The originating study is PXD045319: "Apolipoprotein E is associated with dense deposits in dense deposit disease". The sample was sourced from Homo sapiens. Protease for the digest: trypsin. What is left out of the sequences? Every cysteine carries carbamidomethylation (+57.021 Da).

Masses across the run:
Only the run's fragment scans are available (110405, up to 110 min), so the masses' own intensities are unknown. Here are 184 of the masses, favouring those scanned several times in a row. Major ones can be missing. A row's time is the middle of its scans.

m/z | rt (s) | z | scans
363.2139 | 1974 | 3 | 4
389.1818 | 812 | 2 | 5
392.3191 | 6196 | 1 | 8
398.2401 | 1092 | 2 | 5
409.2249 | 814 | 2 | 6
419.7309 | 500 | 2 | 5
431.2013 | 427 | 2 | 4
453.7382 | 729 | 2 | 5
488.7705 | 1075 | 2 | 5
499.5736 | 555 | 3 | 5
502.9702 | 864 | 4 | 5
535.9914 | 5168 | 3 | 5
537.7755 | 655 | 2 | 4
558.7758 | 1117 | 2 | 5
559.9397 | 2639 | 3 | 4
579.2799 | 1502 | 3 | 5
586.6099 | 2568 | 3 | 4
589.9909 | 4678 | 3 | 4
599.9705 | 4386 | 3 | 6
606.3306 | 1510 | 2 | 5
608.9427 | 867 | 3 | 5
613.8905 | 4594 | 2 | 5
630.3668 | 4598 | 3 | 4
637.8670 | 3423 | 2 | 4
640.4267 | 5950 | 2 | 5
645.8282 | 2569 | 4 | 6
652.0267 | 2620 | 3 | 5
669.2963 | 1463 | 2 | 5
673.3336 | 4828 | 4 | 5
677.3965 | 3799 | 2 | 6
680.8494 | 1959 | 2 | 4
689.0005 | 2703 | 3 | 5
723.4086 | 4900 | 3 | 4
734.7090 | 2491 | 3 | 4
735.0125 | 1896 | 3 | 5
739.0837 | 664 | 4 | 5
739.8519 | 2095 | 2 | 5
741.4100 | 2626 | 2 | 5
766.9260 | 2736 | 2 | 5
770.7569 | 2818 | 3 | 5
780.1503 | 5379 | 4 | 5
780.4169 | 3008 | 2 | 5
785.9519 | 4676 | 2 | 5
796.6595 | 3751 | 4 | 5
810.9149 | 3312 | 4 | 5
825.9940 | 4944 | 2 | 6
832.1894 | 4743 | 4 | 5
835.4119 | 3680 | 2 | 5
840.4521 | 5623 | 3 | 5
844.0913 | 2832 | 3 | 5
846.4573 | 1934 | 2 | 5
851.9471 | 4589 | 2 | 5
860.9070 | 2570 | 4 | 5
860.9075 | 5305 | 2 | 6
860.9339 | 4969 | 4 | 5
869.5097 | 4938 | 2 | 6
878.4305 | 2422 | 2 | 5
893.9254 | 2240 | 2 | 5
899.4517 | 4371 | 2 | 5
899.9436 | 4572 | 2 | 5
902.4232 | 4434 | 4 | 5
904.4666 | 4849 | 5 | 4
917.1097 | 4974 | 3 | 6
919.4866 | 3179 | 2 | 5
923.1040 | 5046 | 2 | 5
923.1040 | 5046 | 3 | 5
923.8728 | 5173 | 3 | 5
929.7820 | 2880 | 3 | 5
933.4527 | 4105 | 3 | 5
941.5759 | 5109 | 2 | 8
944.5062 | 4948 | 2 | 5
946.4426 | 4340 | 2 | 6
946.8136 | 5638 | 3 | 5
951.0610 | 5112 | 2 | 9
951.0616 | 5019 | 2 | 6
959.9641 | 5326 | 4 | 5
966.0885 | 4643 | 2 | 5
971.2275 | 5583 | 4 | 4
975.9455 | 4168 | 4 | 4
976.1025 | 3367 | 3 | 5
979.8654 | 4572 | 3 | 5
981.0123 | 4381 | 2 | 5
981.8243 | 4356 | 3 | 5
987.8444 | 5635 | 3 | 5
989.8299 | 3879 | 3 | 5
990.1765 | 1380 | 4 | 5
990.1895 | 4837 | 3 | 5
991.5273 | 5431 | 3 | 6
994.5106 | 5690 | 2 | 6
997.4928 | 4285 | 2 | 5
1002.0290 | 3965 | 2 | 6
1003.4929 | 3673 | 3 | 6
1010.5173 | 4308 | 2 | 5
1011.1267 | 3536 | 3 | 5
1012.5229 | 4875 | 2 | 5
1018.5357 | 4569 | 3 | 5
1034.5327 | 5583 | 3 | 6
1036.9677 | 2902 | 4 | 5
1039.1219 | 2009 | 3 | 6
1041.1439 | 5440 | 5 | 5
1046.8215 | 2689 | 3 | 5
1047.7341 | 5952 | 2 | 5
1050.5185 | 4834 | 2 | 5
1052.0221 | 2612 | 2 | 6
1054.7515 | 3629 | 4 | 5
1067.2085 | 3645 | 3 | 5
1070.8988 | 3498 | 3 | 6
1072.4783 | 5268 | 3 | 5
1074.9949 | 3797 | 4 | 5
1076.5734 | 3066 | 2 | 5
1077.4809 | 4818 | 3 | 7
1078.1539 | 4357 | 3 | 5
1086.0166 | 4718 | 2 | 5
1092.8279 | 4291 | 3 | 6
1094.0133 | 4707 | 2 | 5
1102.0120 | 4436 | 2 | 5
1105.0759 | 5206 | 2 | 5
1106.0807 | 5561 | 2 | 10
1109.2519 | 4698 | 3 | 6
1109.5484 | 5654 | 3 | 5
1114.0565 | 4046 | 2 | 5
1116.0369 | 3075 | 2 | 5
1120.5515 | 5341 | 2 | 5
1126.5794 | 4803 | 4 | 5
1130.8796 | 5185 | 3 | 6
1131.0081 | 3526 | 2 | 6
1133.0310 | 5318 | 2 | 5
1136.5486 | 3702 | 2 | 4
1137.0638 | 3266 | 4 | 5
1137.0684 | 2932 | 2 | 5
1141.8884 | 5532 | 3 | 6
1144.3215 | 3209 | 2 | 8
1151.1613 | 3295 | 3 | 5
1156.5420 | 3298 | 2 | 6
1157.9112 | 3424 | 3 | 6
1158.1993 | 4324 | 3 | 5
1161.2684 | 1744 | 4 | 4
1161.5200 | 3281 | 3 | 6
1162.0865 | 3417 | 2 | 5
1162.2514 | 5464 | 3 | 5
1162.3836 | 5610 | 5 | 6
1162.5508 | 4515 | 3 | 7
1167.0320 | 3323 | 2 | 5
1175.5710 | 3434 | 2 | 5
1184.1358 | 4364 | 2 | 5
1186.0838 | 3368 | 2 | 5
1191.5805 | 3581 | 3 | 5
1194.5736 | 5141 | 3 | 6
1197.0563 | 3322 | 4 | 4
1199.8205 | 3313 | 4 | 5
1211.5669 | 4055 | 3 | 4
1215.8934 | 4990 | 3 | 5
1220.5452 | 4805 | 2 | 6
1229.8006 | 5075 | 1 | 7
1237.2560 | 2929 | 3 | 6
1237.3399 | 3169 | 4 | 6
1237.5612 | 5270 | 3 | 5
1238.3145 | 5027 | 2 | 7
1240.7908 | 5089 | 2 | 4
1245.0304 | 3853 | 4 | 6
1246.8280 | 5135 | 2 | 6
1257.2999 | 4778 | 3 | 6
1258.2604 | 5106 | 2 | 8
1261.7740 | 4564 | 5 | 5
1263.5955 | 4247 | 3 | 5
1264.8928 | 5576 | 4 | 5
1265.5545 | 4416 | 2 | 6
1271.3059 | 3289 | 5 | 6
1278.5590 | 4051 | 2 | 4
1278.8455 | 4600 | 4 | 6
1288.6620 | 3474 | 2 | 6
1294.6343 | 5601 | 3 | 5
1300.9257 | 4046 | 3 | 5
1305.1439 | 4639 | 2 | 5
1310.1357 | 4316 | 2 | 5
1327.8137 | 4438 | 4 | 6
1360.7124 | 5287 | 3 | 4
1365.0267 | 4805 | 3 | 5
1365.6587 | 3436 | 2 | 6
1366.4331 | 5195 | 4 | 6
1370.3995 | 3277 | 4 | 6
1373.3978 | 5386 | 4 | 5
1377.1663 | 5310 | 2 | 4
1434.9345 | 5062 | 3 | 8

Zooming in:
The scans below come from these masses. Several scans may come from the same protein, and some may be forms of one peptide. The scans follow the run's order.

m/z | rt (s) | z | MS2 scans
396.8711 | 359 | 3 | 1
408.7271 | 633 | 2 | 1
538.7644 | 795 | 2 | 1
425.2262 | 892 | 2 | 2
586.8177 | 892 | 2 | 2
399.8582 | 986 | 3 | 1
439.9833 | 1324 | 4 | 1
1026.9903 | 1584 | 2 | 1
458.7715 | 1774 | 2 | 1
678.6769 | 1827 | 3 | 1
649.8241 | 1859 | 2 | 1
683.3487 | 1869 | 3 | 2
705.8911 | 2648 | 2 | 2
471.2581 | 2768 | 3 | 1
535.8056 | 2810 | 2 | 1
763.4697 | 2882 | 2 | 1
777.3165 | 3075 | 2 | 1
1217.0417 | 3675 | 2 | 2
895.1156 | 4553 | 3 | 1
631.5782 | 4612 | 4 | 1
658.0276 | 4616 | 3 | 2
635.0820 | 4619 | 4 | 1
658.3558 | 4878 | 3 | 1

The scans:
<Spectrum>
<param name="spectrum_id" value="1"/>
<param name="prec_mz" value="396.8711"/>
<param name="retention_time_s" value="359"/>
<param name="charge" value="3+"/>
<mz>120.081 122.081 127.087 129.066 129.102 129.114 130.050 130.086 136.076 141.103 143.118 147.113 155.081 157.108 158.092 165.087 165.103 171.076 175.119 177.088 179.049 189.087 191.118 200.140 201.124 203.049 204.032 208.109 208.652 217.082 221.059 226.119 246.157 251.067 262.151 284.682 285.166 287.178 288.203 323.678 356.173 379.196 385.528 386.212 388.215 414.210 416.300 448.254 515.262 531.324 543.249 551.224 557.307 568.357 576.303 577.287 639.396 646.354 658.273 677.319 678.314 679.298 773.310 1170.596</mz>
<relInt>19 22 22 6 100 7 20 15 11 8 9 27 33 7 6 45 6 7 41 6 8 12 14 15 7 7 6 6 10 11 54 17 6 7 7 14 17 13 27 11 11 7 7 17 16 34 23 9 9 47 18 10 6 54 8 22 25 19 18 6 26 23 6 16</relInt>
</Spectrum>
Candidates:
- RQEEN[Deamidated]DKLR | high, 99%
Assigned peaks: 129.11: a1; 157.11: y1-H2O; 158.09: y1-NH3; 175.12: y1; 200.14: y3-NH3²⁺; 208.65: y3²⁺; 285.17: b2; 288.20: y2; 323.68: y5²⁺; 379.20: y6-H2O²⁺; 386.21: a3; 414.21: b3; 416.30: y3; 531.32: y4; 543.25: b4; 646.35: y5; 658.27: b5; 773.31: b6

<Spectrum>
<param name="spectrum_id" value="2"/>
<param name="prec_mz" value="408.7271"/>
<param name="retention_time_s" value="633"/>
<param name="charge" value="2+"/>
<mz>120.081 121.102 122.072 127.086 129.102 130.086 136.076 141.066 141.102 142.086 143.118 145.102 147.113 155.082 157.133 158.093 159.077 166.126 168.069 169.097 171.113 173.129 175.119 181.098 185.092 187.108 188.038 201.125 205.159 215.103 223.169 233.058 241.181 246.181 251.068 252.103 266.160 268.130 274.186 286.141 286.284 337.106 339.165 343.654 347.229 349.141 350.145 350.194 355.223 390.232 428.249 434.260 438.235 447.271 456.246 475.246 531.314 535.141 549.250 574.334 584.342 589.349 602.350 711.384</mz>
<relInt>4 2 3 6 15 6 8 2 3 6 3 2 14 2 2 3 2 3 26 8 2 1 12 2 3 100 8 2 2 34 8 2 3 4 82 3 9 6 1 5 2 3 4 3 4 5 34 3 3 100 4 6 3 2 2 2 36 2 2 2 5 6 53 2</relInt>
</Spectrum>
Candidates:
- DVAPSTVK | high, 99%
Assigned peaks: 129.10: y1-H2O; 130.09: y1-NH3; 141.10: internal-AP-CO; 143.12: internal-VA-CO; 147.11: y1; 169.10: internal-AP; 171.11: internal-VA; 185.09: internal-PS; 187.11: a2; 215.10: b2; 246.18: y2; 266.16: y5²⁺; 268.13: b3-H2O; 286.14: b3; 347.23: y3; 434.26: y4; 531.31: y5; 584.34: y6-H2O; 602.35: y6

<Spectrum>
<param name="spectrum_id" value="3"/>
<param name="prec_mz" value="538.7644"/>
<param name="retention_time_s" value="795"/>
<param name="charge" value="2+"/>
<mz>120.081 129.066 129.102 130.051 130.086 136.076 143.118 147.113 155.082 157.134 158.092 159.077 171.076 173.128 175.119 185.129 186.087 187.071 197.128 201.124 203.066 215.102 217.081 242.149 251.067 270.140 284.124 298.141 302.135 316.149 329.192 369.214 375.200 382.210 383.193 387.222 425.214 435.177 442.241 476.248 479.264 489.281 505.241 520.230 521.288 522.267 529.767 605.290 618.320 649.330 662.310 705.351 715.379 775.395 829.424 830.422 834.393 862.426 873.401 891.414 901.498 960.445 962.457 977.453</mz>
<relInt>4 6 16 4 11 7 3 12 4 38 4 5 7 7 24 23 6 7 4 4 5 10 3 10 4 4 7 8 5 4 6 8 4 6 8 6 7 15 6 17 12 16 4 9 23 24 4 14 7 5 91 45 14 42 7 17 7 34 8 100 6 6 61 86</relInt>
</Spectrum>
Candidates:
- VN[Deamidated]SLGETAER | high, 99%
Assigned peaks: 158.09: y1-NH3; 175.12: y1; 215.10: b2; 284.12: b3-H2O; 298.14: internal-N[Deamidated]SL-H2O; 302.14: b3; 316.15: internal-N[Deamidated]SL; 375.20: y3; 476.25: y4; 605.29: y5; 662.31: y6; 775.40: y7; 862.43: y8; 977.45: y9

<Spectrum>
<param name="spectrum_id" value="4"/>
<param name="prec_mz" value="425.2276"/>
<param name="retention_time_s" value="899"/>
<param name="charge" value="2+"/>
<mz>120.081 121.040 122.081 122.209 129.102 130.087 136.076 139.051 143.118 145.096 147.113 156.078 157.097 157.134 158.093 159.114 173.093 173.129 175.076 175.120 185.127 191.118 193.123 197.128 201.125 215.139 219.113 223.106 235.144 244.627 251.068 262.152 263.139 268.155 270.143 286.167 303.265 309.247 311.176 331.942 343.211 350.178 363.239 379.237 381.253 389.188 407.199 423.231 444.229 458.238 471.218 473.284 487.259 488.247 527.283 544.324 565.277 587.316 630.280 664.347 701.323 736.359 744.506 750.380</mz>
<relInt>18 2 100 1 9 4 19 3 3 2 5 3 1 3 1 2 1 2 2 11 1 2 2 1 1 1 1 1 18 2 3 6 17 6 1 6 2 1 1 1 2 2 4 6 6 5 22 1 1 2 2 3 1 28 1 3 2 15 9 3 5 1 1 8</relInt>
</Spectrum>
Candidates:
- VYVPQ[Deamidated]SR | high, 98%
Assigned peaks: 136.08: Imm-Y; 158.09: y1-NH3; 175.12: y1; 235.14: a2; 244.63: y4²⁺; 262.15: y2; 263.14: b2; 471.22: y4-NH3; 488.25: y4; 587.32: y5; 750.38: y6

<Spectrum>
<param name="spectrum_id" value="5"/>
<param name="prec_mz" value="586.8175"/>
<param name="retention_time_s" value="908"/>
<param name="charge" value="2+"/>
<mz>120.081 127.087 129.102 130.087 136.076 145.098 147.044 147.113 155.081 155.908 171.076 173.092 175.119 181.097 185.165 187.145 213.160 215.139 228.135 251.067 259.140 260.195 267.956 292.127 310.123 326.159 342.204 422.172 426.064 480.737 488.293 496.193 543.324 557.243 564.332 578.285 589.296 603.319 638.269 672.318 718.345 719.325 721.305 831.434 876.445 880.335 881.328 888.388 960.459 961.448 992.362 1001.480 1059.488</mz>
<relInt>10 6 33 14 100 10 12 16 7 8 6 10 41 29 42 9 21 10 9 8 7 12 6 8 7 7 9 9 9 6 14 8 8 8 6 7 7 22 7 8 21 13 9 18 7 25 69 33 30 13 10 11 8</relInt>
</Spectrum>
Candidates:
- VLELEERER | high, 98%
Assigned peaks: 175.12: y1; 185.17: a2; 213.16: b2; 342.20: b3; 480.74: y7²⁺; 589.30: y4; 718.35: y5; 831.43: y6; 960.46: y7

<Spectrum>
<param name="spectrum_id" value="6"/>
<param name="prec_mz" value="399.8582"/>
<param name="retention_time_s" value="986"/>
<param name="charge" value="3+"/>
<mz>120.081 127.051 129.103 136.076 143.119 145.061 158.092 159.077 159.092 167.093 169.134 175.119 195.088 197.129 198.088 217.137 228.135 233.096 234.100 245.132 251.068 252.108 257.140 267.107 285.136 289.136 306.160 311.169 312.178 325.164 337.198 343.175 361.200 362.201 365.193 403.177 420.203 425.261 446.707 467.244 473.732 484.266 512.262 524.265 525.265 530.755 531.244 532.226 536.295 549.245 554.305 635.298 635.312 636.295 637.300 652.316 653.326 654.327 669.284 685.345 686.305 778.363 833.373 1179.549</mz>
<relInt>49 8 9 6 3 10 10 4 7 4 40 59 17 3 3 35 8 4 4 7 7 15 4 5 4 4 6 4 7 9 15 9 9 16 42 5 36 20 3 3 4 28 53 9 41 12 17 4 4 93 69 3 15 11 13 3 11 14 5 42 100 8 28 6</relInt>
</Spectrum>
Candidates:
- HGGLFHENMR | high, 99%
Assigned peaks: 120.08: Imm-F; 158.09: y1-NH3; 167.09: a2; 175.12: y1; 195.09: b2; 228.14: internal-GGL; 234.10: b3-H2O; 252.11: b3; 257.14: internal-FH-CO; 267.11: internal-HE; 285.14: internal-FH; 289.14: y2-NH3; 306.16: y2; 325.16: b6²⁺; 337.20: a4; 365.19: b4; 403.18: y3-NH3; 420.20: y3; 446.71: b8²⁺; 473.73: y7²⁺; 484.27: a5; 512.26: b5; 530.76: y9²⁺; 549.25: y4; 669.28: y5-NH3; 686.31: y5; 778.36: b7; 833.37: y6

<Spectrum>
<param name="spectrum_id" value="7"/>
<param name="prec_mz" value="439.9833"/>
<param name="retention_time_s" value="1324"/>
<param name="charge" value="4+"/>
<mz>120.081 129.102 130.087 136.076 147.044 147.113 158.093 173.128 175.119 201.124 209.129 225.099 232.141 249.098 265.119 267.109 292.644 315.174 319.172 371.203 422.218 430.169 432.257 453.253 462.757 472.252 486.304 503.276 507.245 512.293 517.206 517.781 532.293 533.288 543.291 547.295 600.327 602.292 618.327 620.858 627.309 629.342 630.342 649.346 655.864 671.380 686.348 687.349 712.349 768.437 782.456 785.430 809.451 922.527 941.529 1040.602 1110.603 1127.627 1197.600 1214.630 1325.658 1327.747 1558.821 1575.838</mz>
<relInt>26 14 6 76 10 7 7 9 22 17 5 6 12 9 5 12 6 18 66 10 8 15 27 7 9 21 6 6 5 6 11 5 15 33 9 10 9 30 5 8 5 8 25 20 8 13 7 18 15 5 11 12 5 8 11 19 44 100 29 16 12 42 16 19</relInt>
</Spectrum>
Candidates:
- YEHSISVRPQQLSGR | high, 99%
Assigned peaks: 136.08: Imm-Y; 158.09: y1-NH3; 173.13: internal-SI-CO; 175.12: y1; 201.12: internal-SI; 225.10: internal-HS; 232.14: y2; 249.10: internal-EH-H2O; 265.12: a2; 267.11: internal-EH; 319.17: y3; 430.17: b3; 432.26: y4; 462.76: y8-NH3²⁺; 512.29: y9-NH3²⁺; 517.21: b4; 543.29: y5-NH3; 620.86: y11²⁺; 655.86: y12-NH3²⁺; 785.43: y7; 941.53: y8; 1040.60: y9; 1110.60: y10-NH3; 1127.63: y10; 1197.60: b10; 1325.66: b11; 1327.75: y12; 1575.84: y14-H2O
Probably co-isolated: RVDTVDPPYPR (3+), giving 371.20: b3; 472.25: b4; 629.34: y5; 686.35: b6

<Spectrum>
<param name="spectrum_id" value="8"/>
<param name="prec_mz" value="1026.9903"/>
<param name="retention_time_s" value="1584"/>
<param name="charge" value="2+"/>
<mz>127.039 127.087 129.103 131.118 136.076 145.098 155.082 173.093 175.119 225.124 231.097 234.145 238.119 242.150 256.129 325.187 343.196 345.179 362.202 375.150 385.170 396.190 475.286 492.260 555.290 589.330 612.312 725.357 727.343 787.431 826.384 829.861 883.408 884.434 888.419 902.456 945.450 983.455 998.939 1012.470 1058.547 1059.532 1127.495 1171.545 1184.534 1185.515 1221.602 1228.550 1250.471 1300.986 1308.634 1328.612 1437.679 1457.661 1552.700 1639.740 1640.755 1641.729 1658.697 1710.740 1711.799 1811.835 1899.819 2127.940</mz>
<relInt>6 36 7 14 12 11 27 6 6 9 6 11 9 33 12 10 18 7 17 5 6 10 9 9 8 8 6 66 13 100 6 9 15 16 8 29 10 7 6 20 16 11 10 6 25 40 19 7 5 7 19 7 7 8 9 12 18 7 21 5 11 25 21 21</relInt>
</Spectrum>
Candidates:
- LQTASDESYK[Formyl]DPTNIQSK | fairly high, 90%
Assigned peaks: 129.10: y1-H2O; 136.08: Imm-Y; 145.10: internal-TA-CO; 155.08: internal-TA-H2O; 173.09: internal-TA; 225.12: b2-NH3; 234.15: y2; 242.15: b2; 325.19: b3-H2O; 343.20: b3; 345.18: y3-NH3; 362.20: y3; 375.15: internal-TASD; 475.29: y4; 589.33: y5; 787.43: y7; 884.43: y8-H2O; 902.46: y8; 1058.55: y9; 1221.60: y10; 1308.63: y11; 1437.68: y12; 1552.70: y13; 1639.74: y14; 1640.76: y14 isotope; 1811.84: y16

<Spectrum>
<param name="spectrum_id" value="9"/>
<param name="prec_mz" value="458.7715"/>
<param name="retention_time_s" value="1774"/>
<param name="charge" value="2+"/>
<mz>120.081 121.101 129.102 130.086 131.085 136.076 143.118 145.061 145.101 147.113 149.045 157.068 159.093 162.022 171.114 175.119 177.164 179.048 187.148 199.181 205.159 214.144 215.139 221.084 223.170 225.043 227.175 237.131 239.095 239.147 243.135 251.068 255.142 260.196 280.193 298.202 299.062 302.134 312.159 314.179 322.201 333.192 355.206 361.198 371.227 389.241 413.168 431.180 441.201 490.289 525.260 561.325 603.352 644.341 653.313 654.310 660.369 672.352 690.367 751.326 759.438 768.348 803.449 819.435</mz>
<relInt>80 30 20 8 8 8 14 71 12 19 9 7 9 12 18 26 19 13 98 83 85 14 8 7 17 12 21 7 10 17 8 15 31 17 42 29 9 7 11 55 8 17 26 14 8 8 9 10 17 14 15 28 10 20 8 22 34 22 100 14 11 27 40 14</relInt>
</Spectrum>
Candidates:
- LLEATELK | high, 99%
Assigned peaks: 129.10: y1-H2O; 130.09: y1-NH3; 147.11: y1; 199.18: a2; 227.18: b2; 237.13: y4-NH3²⁺; 260.20: y2; 302.13: internal-EAT; 371.23: y3-H2O; 389.24: y3; 431.18: internal-EATE; 490.29: y4; 561.33: y5; 672.35: y6-H2O; 690.37: y6; 803.45: y7

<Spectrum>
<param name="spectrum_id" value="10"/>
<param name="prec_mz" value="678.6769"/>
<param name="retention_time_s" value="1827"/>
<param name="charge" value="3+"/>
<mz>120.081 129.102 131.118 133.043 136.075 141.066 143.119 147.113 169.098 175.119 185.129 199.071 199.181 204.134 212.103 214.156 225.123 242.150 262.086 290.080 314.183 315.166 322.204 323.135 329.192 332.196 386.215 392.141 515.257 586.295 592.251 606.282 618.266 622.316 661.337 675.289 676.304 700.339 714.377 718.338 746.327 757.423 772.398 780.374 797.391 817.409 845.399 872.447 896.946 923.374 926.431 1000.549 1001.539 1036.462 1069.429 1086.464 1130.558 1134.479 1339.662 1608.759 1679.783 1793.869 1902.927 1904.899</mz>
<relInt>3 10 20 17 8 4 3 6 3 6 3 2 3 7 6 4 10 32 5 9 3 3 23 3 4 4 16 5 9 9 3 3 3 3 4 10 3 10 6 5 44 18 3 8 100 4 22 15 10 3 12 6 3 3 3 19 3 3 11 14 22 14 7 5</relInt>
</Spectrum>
Candidates:
- LQIASDENYKDPTNLQGK | high, 99%
Assigned peaks: 129.10: y1-H2O; 136.08: Imm-Y; 147.11: y1; 204.13: y2; 214.16: a2; 225.12: b2-NH3; 242.15: b2; 314.18: y3-H2O; 315.17: y3-NH3; 332.20: y3; 757.42: y7; 872.45: y8; 896.95: y16²⁺; 1000.55: y9; 1608.76: y14; 1679.78: y15; 1902.93: y17-H2O

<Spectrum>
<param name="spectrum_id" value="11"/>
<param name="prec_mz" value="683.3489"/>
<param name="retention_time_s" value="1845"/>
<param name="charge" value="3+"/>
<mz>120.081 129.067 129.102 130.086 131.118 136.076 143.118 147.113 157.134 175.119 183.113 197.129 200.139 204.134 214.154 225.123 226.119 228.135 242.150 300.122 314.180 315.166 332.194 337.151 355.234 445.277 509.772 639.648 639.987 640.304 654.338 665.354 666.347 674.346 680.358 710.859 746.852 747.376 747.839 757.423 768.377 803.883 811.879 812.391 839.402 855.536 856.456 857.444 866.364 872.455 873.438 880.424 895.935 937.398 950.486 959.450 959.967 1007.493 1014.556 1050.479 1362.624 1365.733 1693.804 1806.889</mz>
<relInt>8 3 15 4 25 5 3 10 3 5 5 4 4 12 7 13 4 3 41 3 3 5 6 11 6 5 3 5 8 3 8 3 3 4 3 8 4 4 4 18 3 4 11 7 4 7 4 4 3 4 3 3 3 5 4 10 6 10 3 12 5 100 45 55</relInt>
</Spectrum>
Compared with scan 10, this peptide measures about 14.02 Da heavier. Shared peaks include that scan's b2, y1, y2, y3, y7 and y8. Shifted by that mass: that scan's y9 to 1014.56, y15 to 1693.80.
Candidates:
- LQIASDENYK[Methyl]DPTNLQGK | fairly high, 85%
Assigned peaks: 129.10: y1-H2O; 130.09: y1-NH3; 136.08: Imm-Y; 147.11: y1; 200.14: internal-NL-CO; 204.13: y2; 214.15: a2; 225.12: b2-NH3; 228.14: internal-NL; 242.15: b2; 314.18: y3-H2O; 315.17: y3-NH3; 332.19: y3; 355.23: b3; 445.28: y4; 710.86: y12²⁺; 757.42: y7; 768.38: y13²⁺; 872.46: y8; 1014.56: y9; 1693.80: y15; 1806.89: y16

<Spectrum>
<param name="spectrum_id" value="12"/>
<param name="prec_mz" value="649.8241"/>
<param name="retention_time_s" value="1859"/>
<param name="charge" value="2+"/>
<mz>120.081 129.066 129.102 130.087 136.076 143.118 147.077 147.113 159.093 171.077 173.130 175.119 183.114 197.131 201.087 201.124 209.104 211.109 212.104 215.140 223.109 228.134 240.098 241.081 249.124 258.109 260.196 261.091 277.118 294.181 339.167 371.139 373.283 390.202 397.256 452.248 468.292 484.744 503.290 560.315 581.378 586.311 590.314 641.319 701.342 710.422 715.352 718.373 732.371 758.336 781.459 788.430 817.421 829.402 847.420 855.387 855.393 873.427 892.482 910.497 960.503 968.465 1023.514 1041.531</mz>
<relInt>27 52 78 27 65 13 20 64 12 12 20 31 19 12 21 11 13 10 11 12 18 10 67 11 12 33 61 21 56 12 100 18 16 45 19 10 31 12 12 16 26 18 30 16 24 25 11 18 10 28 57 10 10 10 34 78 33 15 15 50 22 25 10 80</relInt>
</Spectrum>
Candidates:
- EQMEAEIAHLK | high, 99%
Assigned peaks: 129.10: y1-H2O; 130.09: y1-NH3; 147.11: y1; 240.10: b2-H2O; 241.08: b2-NH3; 258.11: b2; 260.20: y2; 371.14: b3-H2O; 397.26: y3; 468.29: y4; 581.38: y5; 641.32: precursor-NH3²⁺; 710.42: y6; 781.46: y7; 892.48: y8-H2O; 910.50: y8; 1041.53: y9

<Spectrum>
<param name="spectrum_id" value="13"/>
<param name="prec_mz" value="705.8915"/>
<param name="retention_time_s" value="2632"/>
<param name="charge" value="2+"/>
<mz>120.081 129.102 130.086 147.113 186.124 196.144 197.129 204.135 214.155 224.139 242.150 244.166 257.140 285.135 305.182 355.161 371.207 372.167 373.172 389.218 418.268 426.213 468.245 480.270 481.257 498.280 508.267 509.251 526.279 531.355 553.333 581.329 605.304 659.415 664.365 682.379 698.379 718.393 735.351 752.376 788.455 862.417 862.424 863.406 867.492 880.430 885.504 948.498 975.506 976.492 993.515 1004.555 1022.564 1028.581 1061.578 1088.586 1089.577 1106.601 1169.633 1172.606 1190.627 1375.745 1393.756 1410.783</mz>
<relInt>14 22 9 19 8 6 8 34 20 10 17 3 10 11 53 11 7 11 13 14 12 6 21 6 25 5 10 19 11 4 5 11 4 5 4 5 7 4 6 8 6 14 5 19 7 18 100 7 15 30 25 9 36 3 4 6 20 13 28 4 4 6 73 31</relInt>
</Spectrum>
Candidates:
- QLFHPEQLITGK | fairly high, 85%
- QIFHPEQLITGK | very low, 10%
Assigned peaks for the leading candidate: 120.08: Imm-F; 129.10: y1-H2O; 130.09: y1-NH3; 147.11: y1; 186.12: y2-H2O; 204.14: y2; 214.16: a2; 224.14: b2-H2O; 242.15: b2; 257.14: internal-FH-CO; 285.14: internal-FH; 305.18: y3; 355.16: internal-PEQ; 371.21: b3-H2O; 389.22: b3; 418.27: y4; 468.25: internal-PEQL; 498.28: a4; 508.27: b4-H2O; 509.25: b4-NH3; 526.28: b4; 531.36: y5; 581.33: internal-PEQLI; 659.42: y6; 682.38: internal-PEQLIT; 735.35: b6-NH3; 752.38: b6; 788.46: y7; 862.42: b7-H2O; 863.41: b7-NH3; 867.49: y8-H2O; 880.43: b7; 885.50: y8; 975.51: b8-H2O; 976.49: b8-NH3; 993.52: b8; 1004.56: y9-H2O; 1022.56: y9; 1088.59: b9-H2O; 1089.58: b9-NH3; 1106.60: b9; 1169.63: y10; 1190.63: b10-NH3; 1410.78: precursor

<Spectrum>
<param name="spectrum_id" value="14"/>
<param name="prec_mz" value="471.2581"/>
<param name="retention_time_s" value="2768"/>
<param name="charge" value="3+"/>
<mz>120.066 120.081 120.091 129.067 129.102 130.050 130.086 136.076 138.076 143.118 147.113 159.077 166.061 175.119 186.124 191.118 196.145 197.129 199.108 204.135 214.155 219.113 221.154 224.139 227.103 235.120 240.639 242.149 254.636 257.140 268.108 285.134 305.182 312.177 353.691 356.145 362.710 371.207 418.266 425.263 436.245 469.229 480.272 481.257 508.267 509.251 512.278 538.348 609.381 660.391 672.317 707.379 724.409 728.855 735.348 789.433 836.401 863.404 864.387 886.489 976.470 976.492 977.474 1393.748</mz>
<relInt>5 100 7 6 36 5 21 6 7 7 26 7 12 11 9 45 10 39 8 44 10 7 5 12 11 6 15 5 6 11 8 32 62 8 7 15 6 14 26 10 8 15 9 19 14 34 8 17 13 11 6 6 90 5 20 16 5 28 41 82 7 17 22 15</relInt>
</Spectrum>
Relative to scan 13, the neutral mass is about 0.98 Da heavier. Recurring here: scan 13's b2, y1, y2, y3 and y4. Shifted by that mass: that scan's y6 to 660.39, y7 to 789.43, y8 to 886.49.
Candidates:
- QLFHPEQ[Deamidated]LITGK | fairly high, 85%
- QIFHPEQ[Deamidated]LITGK | very low, 10%
Assigned peaks for the leading candidate: 120.08: Imm-F; 129.10: y1-H2O; 130.09: y1-NH3; 147.11: y1; 159.08: internal-TG; 186.12: y2-H2O; 199.11: internal-PE-CO; 204.14: y2; 214.16: a2; 224.14: b2-H2O; 227.10: internal-PE; 235.12: internal-HP; 242.15: b2; 254.64: b4-H2O²⁺; 257.14: internal-FH-CO; 285.13: internal-FH; 305.18: y3; 356.15: internal-PEQ[Deamidated]; 371.21: b3-H2O; 418.27: y4; 469.23: internal-PEQ[Deamidated]L; 508.27: b4-H2O; 509.25: b4-NH3; 512.28: y9²⁺; 660.39: y6; 735.35: b6-NH3; 789.43: y7; 863.40: b7-H2O; 864.39: b7-NH3; 886.49: y8; 976.49: b8-H2O; 977.47: b8-NH3

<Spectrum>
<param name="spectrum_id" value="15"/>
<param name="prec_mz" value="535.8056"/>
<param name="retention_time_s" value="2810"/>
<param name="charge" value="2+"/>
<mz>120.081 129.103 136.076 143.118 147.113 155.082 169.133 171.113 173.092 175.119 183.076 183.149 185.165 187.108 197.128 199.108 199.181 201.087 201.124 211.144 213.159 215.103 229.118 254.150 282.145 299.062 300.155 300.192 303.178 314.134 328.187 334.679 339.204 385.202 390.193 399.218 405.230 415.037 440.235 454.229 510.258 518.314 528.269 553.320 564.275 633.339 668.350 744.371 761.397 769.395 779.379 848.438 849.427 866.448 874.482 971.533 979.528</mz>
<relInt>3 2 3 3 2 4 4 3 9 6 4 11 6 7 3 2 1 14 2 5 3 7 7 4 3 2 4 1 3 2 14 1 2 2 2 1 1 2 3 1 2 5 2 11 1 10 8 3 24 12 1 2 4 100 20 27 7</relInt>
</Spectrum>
Candidates:
- VPLQDLMVR | high, 99%
Assigned peaks: 169.13: a2; 175.12: y1; 197.13: b2; 339.20: internal-PLQ; 405.23: y3; 454.23: internal-PLQD; 518.31: y4; 633.34: y5; 744.37: y6-NH3; 761.40: y6; 874.48: y7; 971.53: y8
Probably co-isolated: EAVLDVIPTDIHQR (3+), giving 201.09: b2; 300.16: b3; 303.18: y2; 440.24: y3; 528.27: b5; 553.32: y4; 668.35: y5; 769.40: y6; 866.45: y7; 979.53: y8

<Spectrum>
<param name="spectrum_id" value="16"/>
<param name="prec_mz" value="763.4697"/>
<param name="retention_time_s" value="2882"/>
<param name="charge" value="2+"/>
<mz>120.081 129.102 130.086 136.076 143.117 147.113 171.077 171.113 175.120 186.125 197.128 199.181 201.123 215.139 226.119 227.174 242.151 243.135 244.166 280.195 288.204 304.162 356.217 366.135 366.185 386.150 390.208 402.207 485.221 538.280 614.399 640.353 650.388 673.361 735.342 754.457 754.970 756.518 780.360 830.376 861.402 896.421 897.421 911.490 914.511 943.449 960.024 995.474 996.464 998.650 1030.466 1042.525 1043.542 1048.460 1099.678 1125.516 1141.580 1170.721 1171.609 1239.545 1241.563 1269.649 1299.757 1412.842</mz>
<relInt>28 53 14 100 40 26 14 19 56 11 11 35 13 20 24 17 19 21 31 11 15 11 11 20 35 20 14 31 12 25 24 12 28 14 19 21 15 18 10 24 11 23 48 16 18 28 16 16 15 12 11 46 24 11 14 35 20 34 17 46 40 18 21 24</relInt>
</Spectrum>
Relative to scan 9, this peptide measures about 609.40 Da heavier. Shared peaks include scan 9's b2. Shifted by that mass: that scan's y1 to 756.52 (y6 here), y3 to 998.65 (y8 here), y4 to 1099.68 (y9 here), y5 to 1170.72 (y10 here), y6 to 1299.76 (y11 here).
Candidates:
- LLEATELKGIK[Acetyl]LR | low, 55%
- LLEATELK[Acetyl]GIKLR | very low, 25%
Assigned peaks for the leading candidate: 143.12: Imm-K(ac); 175.12: y1; 199.18: a2; 227.17: b2; 288.20: y2; 356.22: b3; 650.39: y11²⁺; 754.46: precursor-H2O²⁺; 754.97: precursor-NH3²⁺; 756.52: y6; 998.65: y8; 1099.68: y9; 1170.72: y10; 1299.76: y11; 1412.84: y12

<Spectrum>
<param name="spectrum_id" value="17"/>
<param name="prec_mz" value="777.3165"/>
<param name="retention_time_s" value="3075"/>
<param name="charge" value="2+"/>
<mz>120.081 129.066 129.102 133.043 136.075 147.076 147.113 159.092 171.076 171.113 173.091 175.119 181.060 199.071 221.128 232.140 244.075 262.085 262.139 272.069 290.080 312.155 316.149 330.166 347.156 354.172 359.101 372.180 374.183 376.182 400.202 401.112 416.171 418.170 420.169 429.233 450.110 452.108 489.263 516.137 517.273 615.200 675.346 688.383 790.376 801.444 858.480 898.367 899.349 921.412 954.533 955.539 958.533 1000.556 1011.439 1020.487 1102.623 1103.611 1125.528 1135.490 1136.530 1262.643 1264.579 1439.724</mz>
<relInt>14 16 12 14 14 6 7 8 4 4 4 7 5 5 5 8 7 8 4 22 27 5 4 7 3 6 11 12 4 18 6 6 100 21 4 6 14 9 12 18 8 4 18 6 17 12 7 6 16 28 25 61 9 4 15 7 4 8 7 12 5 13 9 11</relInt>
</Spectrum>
Candidates:
- ECEDVMDWINDK | high, 99%
Assigned peaks: 129.10: y1-H2O; 133.04: Imm-C(cam); 147.11: y1; 159.09: Imm-W; 262.09: a2; 262.14: y2; 272.07: b2-H2O; 290.08: b2; 376.18: y3; 401.11: b3-H2O; 489.26: y4; 516.14: b4-H2O; 615.20: b5-H2O; 675.35: y5; 790.38: y6; 921.41: y7; 1020.49: y8; 1135.49: y9

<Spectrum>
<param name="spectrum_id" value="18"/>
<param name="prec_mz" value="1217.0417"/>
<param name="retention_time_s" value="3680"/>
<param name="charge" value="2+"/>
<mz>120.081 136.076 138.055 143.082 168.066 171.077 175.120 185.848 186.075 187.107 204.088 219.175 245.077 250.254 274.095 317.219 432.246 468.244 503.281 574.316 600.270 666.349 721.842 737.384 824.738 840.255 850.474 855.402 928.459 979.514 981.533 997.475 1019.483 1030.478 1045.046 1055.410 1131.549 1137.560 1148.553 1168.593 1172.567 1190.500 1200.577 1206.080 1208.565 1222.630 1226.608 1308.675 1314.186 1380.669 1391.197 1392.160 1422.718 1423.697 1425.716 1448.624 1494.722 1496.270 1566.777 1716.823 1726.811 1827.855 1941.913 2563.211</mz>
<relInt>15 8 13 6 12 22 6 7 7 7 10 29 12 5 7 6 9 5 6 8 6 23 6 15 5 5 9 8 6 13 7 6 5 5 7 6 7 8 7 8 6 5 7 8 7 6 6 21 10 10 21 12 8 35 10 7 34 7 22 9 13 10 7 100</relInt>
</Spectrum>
Candidates:
- DEFTNTCAADSEIELAYADVAK | high, 99%
Assigned peaks: 120.08: Imm-F; 136.08: Imm-Y; 245.08: b2; 317.22: y3; 432.25: y4; 503.28: y5; 666.35: y6; 737.38: y7; 850.47: y8; 979.51: y9; 1308.68: y12; 1423.70: y13; 1494.72: y14

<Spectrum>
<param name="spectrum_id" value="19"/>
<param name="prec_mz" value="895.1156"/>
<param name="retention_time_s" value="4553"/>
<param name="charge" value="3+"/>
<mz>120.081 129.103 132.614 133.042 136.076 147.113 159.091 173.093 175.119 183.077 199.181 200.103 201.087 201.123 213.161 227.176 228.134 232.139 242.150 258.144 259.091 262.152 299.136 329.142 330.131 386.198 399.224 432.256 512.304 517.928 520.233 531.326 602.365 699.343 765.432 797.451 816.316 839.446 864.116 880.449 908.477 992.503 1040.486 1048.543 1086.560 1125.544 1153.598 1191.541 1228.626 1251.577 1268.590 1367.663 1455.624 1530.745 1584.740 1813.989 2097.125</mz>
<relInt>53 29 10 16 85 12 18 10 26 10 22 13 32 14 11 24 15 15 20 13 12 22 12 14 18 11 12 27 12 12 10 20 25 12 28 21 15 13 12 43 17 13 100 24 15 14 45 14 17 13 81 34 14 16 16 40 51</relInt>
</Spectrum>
Candidates:
- ILVEGVGEVQEYVDICDYAVGLSR | high, 99%
Assigned peaks: 133.04: Imm-C(cam); 136.08: Imm-Y; 175.12: y1; 199.18: a2; 201.12: internal-LS; 213.16: internal-LV; 227.18: b2; 228.13: internal-VQ; 258.14: internal-GLS; 262.15: y2; 399.22: internal-LVEG; 432.26: y4; 512.30: b5; 531.33: y5; 602.37: y6; 765.43: y7; 797.45: b8; 880.45: y8; 1040.49: y9; 1153.60: b11; 1251.58: y11-NH3; 1268.59: y11; 1367.66: y12; 1530.75: b14

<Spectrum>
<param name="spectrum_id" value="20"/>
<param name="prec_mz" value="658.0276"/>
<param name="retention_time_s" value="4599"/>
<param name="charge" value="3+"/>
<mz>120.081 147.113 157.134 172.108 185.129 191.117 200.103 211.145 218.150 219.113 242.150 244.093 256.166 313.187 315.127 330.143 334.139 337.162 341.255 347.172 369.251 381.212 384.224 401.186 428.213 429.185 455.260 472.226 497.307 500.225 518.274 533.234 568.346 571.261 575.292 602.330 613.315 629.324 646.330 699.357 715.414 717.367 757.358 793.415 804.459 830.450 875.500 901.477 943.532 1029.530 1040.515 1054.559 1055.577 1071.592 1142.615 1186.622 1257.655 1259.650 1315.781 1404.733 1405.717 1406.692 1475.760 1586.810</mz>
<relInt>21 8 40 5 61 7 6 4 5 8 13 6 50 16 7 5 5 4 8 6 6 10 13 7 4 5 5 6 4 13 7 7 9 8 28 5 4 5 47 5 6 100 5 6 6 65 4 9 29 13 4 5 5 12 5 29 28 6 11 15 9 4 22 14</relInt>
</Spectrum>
Candidates:
- IAALQAFADQLIAAGHYAK | high, 99%
Assigned peaks: 120.08: Imm-F; 147.11: y1; 157.13: a2; 172.11: internal-QA-CO; 185.13: b2; 191.12: internal-AF-CO; 200.10: internal-QA; 218.15: y2; 219.11: internal-AF; 242.15: internal-LQ; 244.09: internal-DQ; 256.17: b3; 313.19: internal-ALQ; 315.13: internal-ADQ; 334.14: internal-FAD; 337.16: internal-AAGH; 341.26: a4; 347.17: internal-QAF; 369.25: b4; 381.21: y3; 384.22: internal-AALQ; 428.21: internal-ADQL; 429.19: internal-AGHY; 497.31: b5; 518.27: y4; 568.35: b6; 575.29: y5; 629.32: y12²⁺; 646.33: y6; 715.41: b7; 717.37: y7; 793.42: y15-H2O²⁺; 830.45: y8; 901.48: b9; 943.53: y9; 1029.53: b10; 1054.56: y10-NH3; 1071.59: y10; 1142.62: b11; 1186.62: y11; 1257.66: y12; 1404.73: y13; 1475.76: y14; 1586.81: y15-NH3

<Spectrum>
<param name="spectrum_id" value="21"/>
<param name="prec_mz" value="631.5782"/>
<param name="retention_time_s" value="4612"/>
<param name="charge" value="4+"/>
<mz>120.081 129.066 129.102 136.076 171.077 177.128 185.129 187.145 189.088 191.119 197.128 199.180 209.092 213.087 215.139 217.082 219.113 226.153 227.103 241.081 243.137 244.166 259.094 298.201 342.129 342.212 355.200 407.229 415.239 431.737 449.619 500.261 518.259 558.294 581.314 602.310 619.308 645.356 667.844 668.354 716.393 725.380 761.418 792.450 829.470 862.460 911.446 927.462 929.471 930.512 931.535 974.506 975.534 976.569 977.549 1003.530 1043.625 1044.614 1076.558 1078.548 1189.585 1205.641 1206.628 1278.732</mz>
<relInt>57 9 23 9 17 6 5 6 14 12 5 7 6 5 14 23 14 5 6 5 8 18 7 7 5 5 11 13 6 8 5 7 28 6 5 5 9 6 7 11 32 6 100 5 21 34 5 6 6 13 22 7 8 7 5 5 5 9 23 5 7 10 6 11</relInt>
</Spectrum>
Candidates:
- TDVNKIEEFLEETLTPEKYPK | high, 99%
Assigned peaks: 120.08: Imm-F; 129.10: y1-H2O; 136.08: Imm-Y; 187.15: internal-TL-CO; 189.09: a2; 197.13: internal-TL-H2O; 209.09: internal-PE-H2O; 215.14: internal-TL; 217.08: b2; 226.15: y2-H2O; 227.10: internal-PE; 241.08: internal-EE-H2O; 244.17: y2; 259.09: internal-EE; 342.21: internal-VNK; 355.20: internal-PEK; 407.23: y3; 431.74: y7²⁺; 518.26: internal-PEKY; 558.29: b5; 667.84: y11²⁺; 761.42: y6; 862.46: y7; 911.45: b8-H2O; 974.51: y16-H2O²⁺; 1205.64: y10

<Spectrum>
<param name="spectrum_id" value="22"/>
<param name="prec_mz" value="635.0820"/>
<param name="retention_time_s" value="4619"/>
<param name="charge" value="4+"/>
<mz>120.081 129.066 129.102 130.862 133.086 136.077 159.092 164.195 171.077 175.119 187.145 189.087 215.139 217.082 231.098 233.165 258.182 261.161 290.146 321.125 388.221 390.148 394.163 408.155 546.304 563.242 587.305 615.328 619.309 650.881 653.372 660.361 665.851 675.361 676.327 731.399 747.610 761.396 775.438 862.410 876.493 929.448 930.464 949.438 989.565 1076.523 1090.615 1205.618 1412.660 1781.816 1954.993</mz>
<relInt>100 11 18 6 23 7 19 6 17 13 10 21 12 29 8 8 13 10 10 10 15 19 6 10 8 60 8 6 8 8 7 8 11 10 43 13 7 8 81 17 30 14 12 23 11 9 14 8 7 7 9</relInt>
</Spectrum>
Candidates:
- TDVNKIEEFLEETLTPEK[Methyl]YPK | very low, 20%
- TDVNKIEEFLEETLTPEKYPK[Methyl] | very low, 5%
- TDVNKIEEFLEETLTPE[Methyl]KYPK | very low, 5%
Assigned peaks for the leading candidate: 120.08: Imm-F; 129.10: y1-H2O; 136.08: Imm-Y; 187.15: internal-TL-CO; 189.09: a2; 215.14: internal-TL; 217.08: b2; 231.10: internal-ET; 233.17: internal-FL-CO; 261.16: internal-FL; 388.22: y6²⁺; 653.37: b6-H2O; 660.36: y5-H2O; 665.85: y11-H2O²⁺; 731.40: y12²⁺; 775.44: y6; 876.49: y7; 929.45: b8; 930.46: b16²⁺; 989.57: y8; 1076.52: b9; 1090.62: y9

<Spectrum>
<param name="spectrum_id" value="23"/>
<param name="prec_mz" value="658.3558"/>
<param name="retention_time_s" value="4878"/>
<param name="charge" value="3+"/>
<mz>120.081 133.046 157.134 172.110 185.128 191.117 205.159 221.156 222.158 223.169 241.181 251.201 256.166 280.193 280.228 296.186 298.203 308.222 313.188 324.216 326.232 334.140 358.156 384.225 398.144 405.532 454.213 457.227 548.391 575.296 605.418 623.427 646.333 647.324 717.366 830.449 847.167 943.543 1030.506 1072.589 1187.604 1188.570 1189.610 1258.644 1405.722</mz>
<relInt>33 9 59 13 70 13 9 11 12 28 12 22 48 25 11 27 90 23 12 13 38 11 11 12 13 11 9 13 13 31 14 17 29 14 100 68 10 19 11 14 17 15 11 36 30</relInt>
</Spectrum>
Relative to scan 20, this peptide measures about 0.98 Da heavier. The peaks in common include scan 20's b2, b3, y5, y6, y7, y8 and y9. Moved by the same mass: scan 20's b10 to 1030.51, y10 to 1072.59, y11 to 1187.60, y12 to 1258.64, y13 to 1405.72.
Candidates:
- IAALQAFADQ[Deamidated]LIAAGHYAK | high, 98%
Assigned peaks: 120.08: Imm-F; 157.13: a2; 185.13: b2; 256.17: b3; 313.19: internal-ALQ; 334.14: internal-FAD; 384.23: internal-AALQ; 575.30: y5; 646.33: y6; 717.37: y7; 830.45: y8; 943.54: y9; 1030.51: b10; 1072.59: y10; 1187.60: y11; 1258.64: y12; 1405.72: y13

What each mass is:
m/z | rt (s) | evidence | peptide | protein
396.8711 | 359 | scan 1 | RQEEN[Deamidated]DKLR | SPTAN1
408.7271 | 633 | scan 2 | DVAPSTVK | MAP4
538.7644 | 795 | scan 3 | VN[Deamidated]SLGETAER | SPTAN1
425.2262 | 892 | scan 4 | VYVPQ[Deamidated]SR | CFHR3 (or a close relative)
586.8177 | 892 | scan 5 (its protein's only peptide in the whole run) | VLELEERER | JAKMIP1 (or a close relative) (rests on one peptide)
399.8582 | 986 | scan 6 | HGGLFHENMR | CFHR3
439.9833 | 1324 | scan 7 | YEHSISVRPQQLSGR | ITIH5
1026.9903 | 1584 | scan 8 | LQTASDESYK[Formyl]DPTNIQSK | SPTAN1
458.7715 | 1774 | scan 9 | LLEATELK | SPTAN1
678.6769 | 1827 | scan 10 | LQIASDENYKDPTNLQGK | SPTAN1
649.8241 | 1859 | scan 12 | EQMEAEIAHLK | KTN1
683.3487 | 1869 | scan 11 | LQIASDENYK[Methyl]DPTNLQGK | SPTAN1
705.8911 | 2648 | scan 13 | QLFHPEQLITGK | TUBA1A (or a close relative)
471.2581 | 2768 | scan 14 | QLFHPEQ[Deamidated]LITGK | TUBA1A (or a close relative)
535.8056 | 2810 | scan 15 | VPLQDLMVR | DNPEP
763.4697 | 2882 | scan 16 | LLEATELKGIK[Acetyl]LR (uncertain) | SPTAN1, if the peptide is right
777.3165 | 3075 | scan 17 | ECEDVMDWINDK | SPTAN1
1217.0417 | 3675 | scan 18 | DEFTNTCAADSEIELAYADVAK | CLIC5
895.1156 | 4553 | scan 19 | ILVEGVGEVQEYVDICDYAVGLSR | ALDH7A1
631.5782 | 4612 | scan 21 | TDVNKIEEFLEETLTPEKYPK | CLIC5
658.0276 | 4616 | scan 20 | IAALQAFADQLIAAGHYAK | SPTAN1
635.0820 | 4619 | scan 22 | TDVNKIEEFLEETLTPEK[Methyl]YPK (only a guess) | CLIC5, if the peptide is right
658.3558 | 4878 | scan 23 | IAALQAFADQ[Deamidated]LIAAGHYAK | SPTAN1

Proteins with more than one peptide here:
- Scans 1, 3, 8, 9, 10, 11, 17, 20 and 23: 7 peptides of Spectrin alpha chain, non-erythrocytic 1 (SPTAN1, Q13813). These scans cover residues 64-81, 157-168, 663-670, 1289-1298, 1501-1519, 1571-1588 and 2199-2207 of its 2472 residues. Scan 16 may belong here too.
- Scans 4 and 6: 2 peptides of Complement factor H-related protein 3 (CFHR3, Q02985). These scans cover residues 30-39 and 228-234 of its 330 residues. 1 of the peptides could also come from a close relative.
- Scans 18 and 21: 2 peptides of Chloride intracellular channel protein 5 (CLIC5, Q9NZA1). These scans cover residues 242-262 and 384-405 of its 410 residues. Scan 22 may belong here too.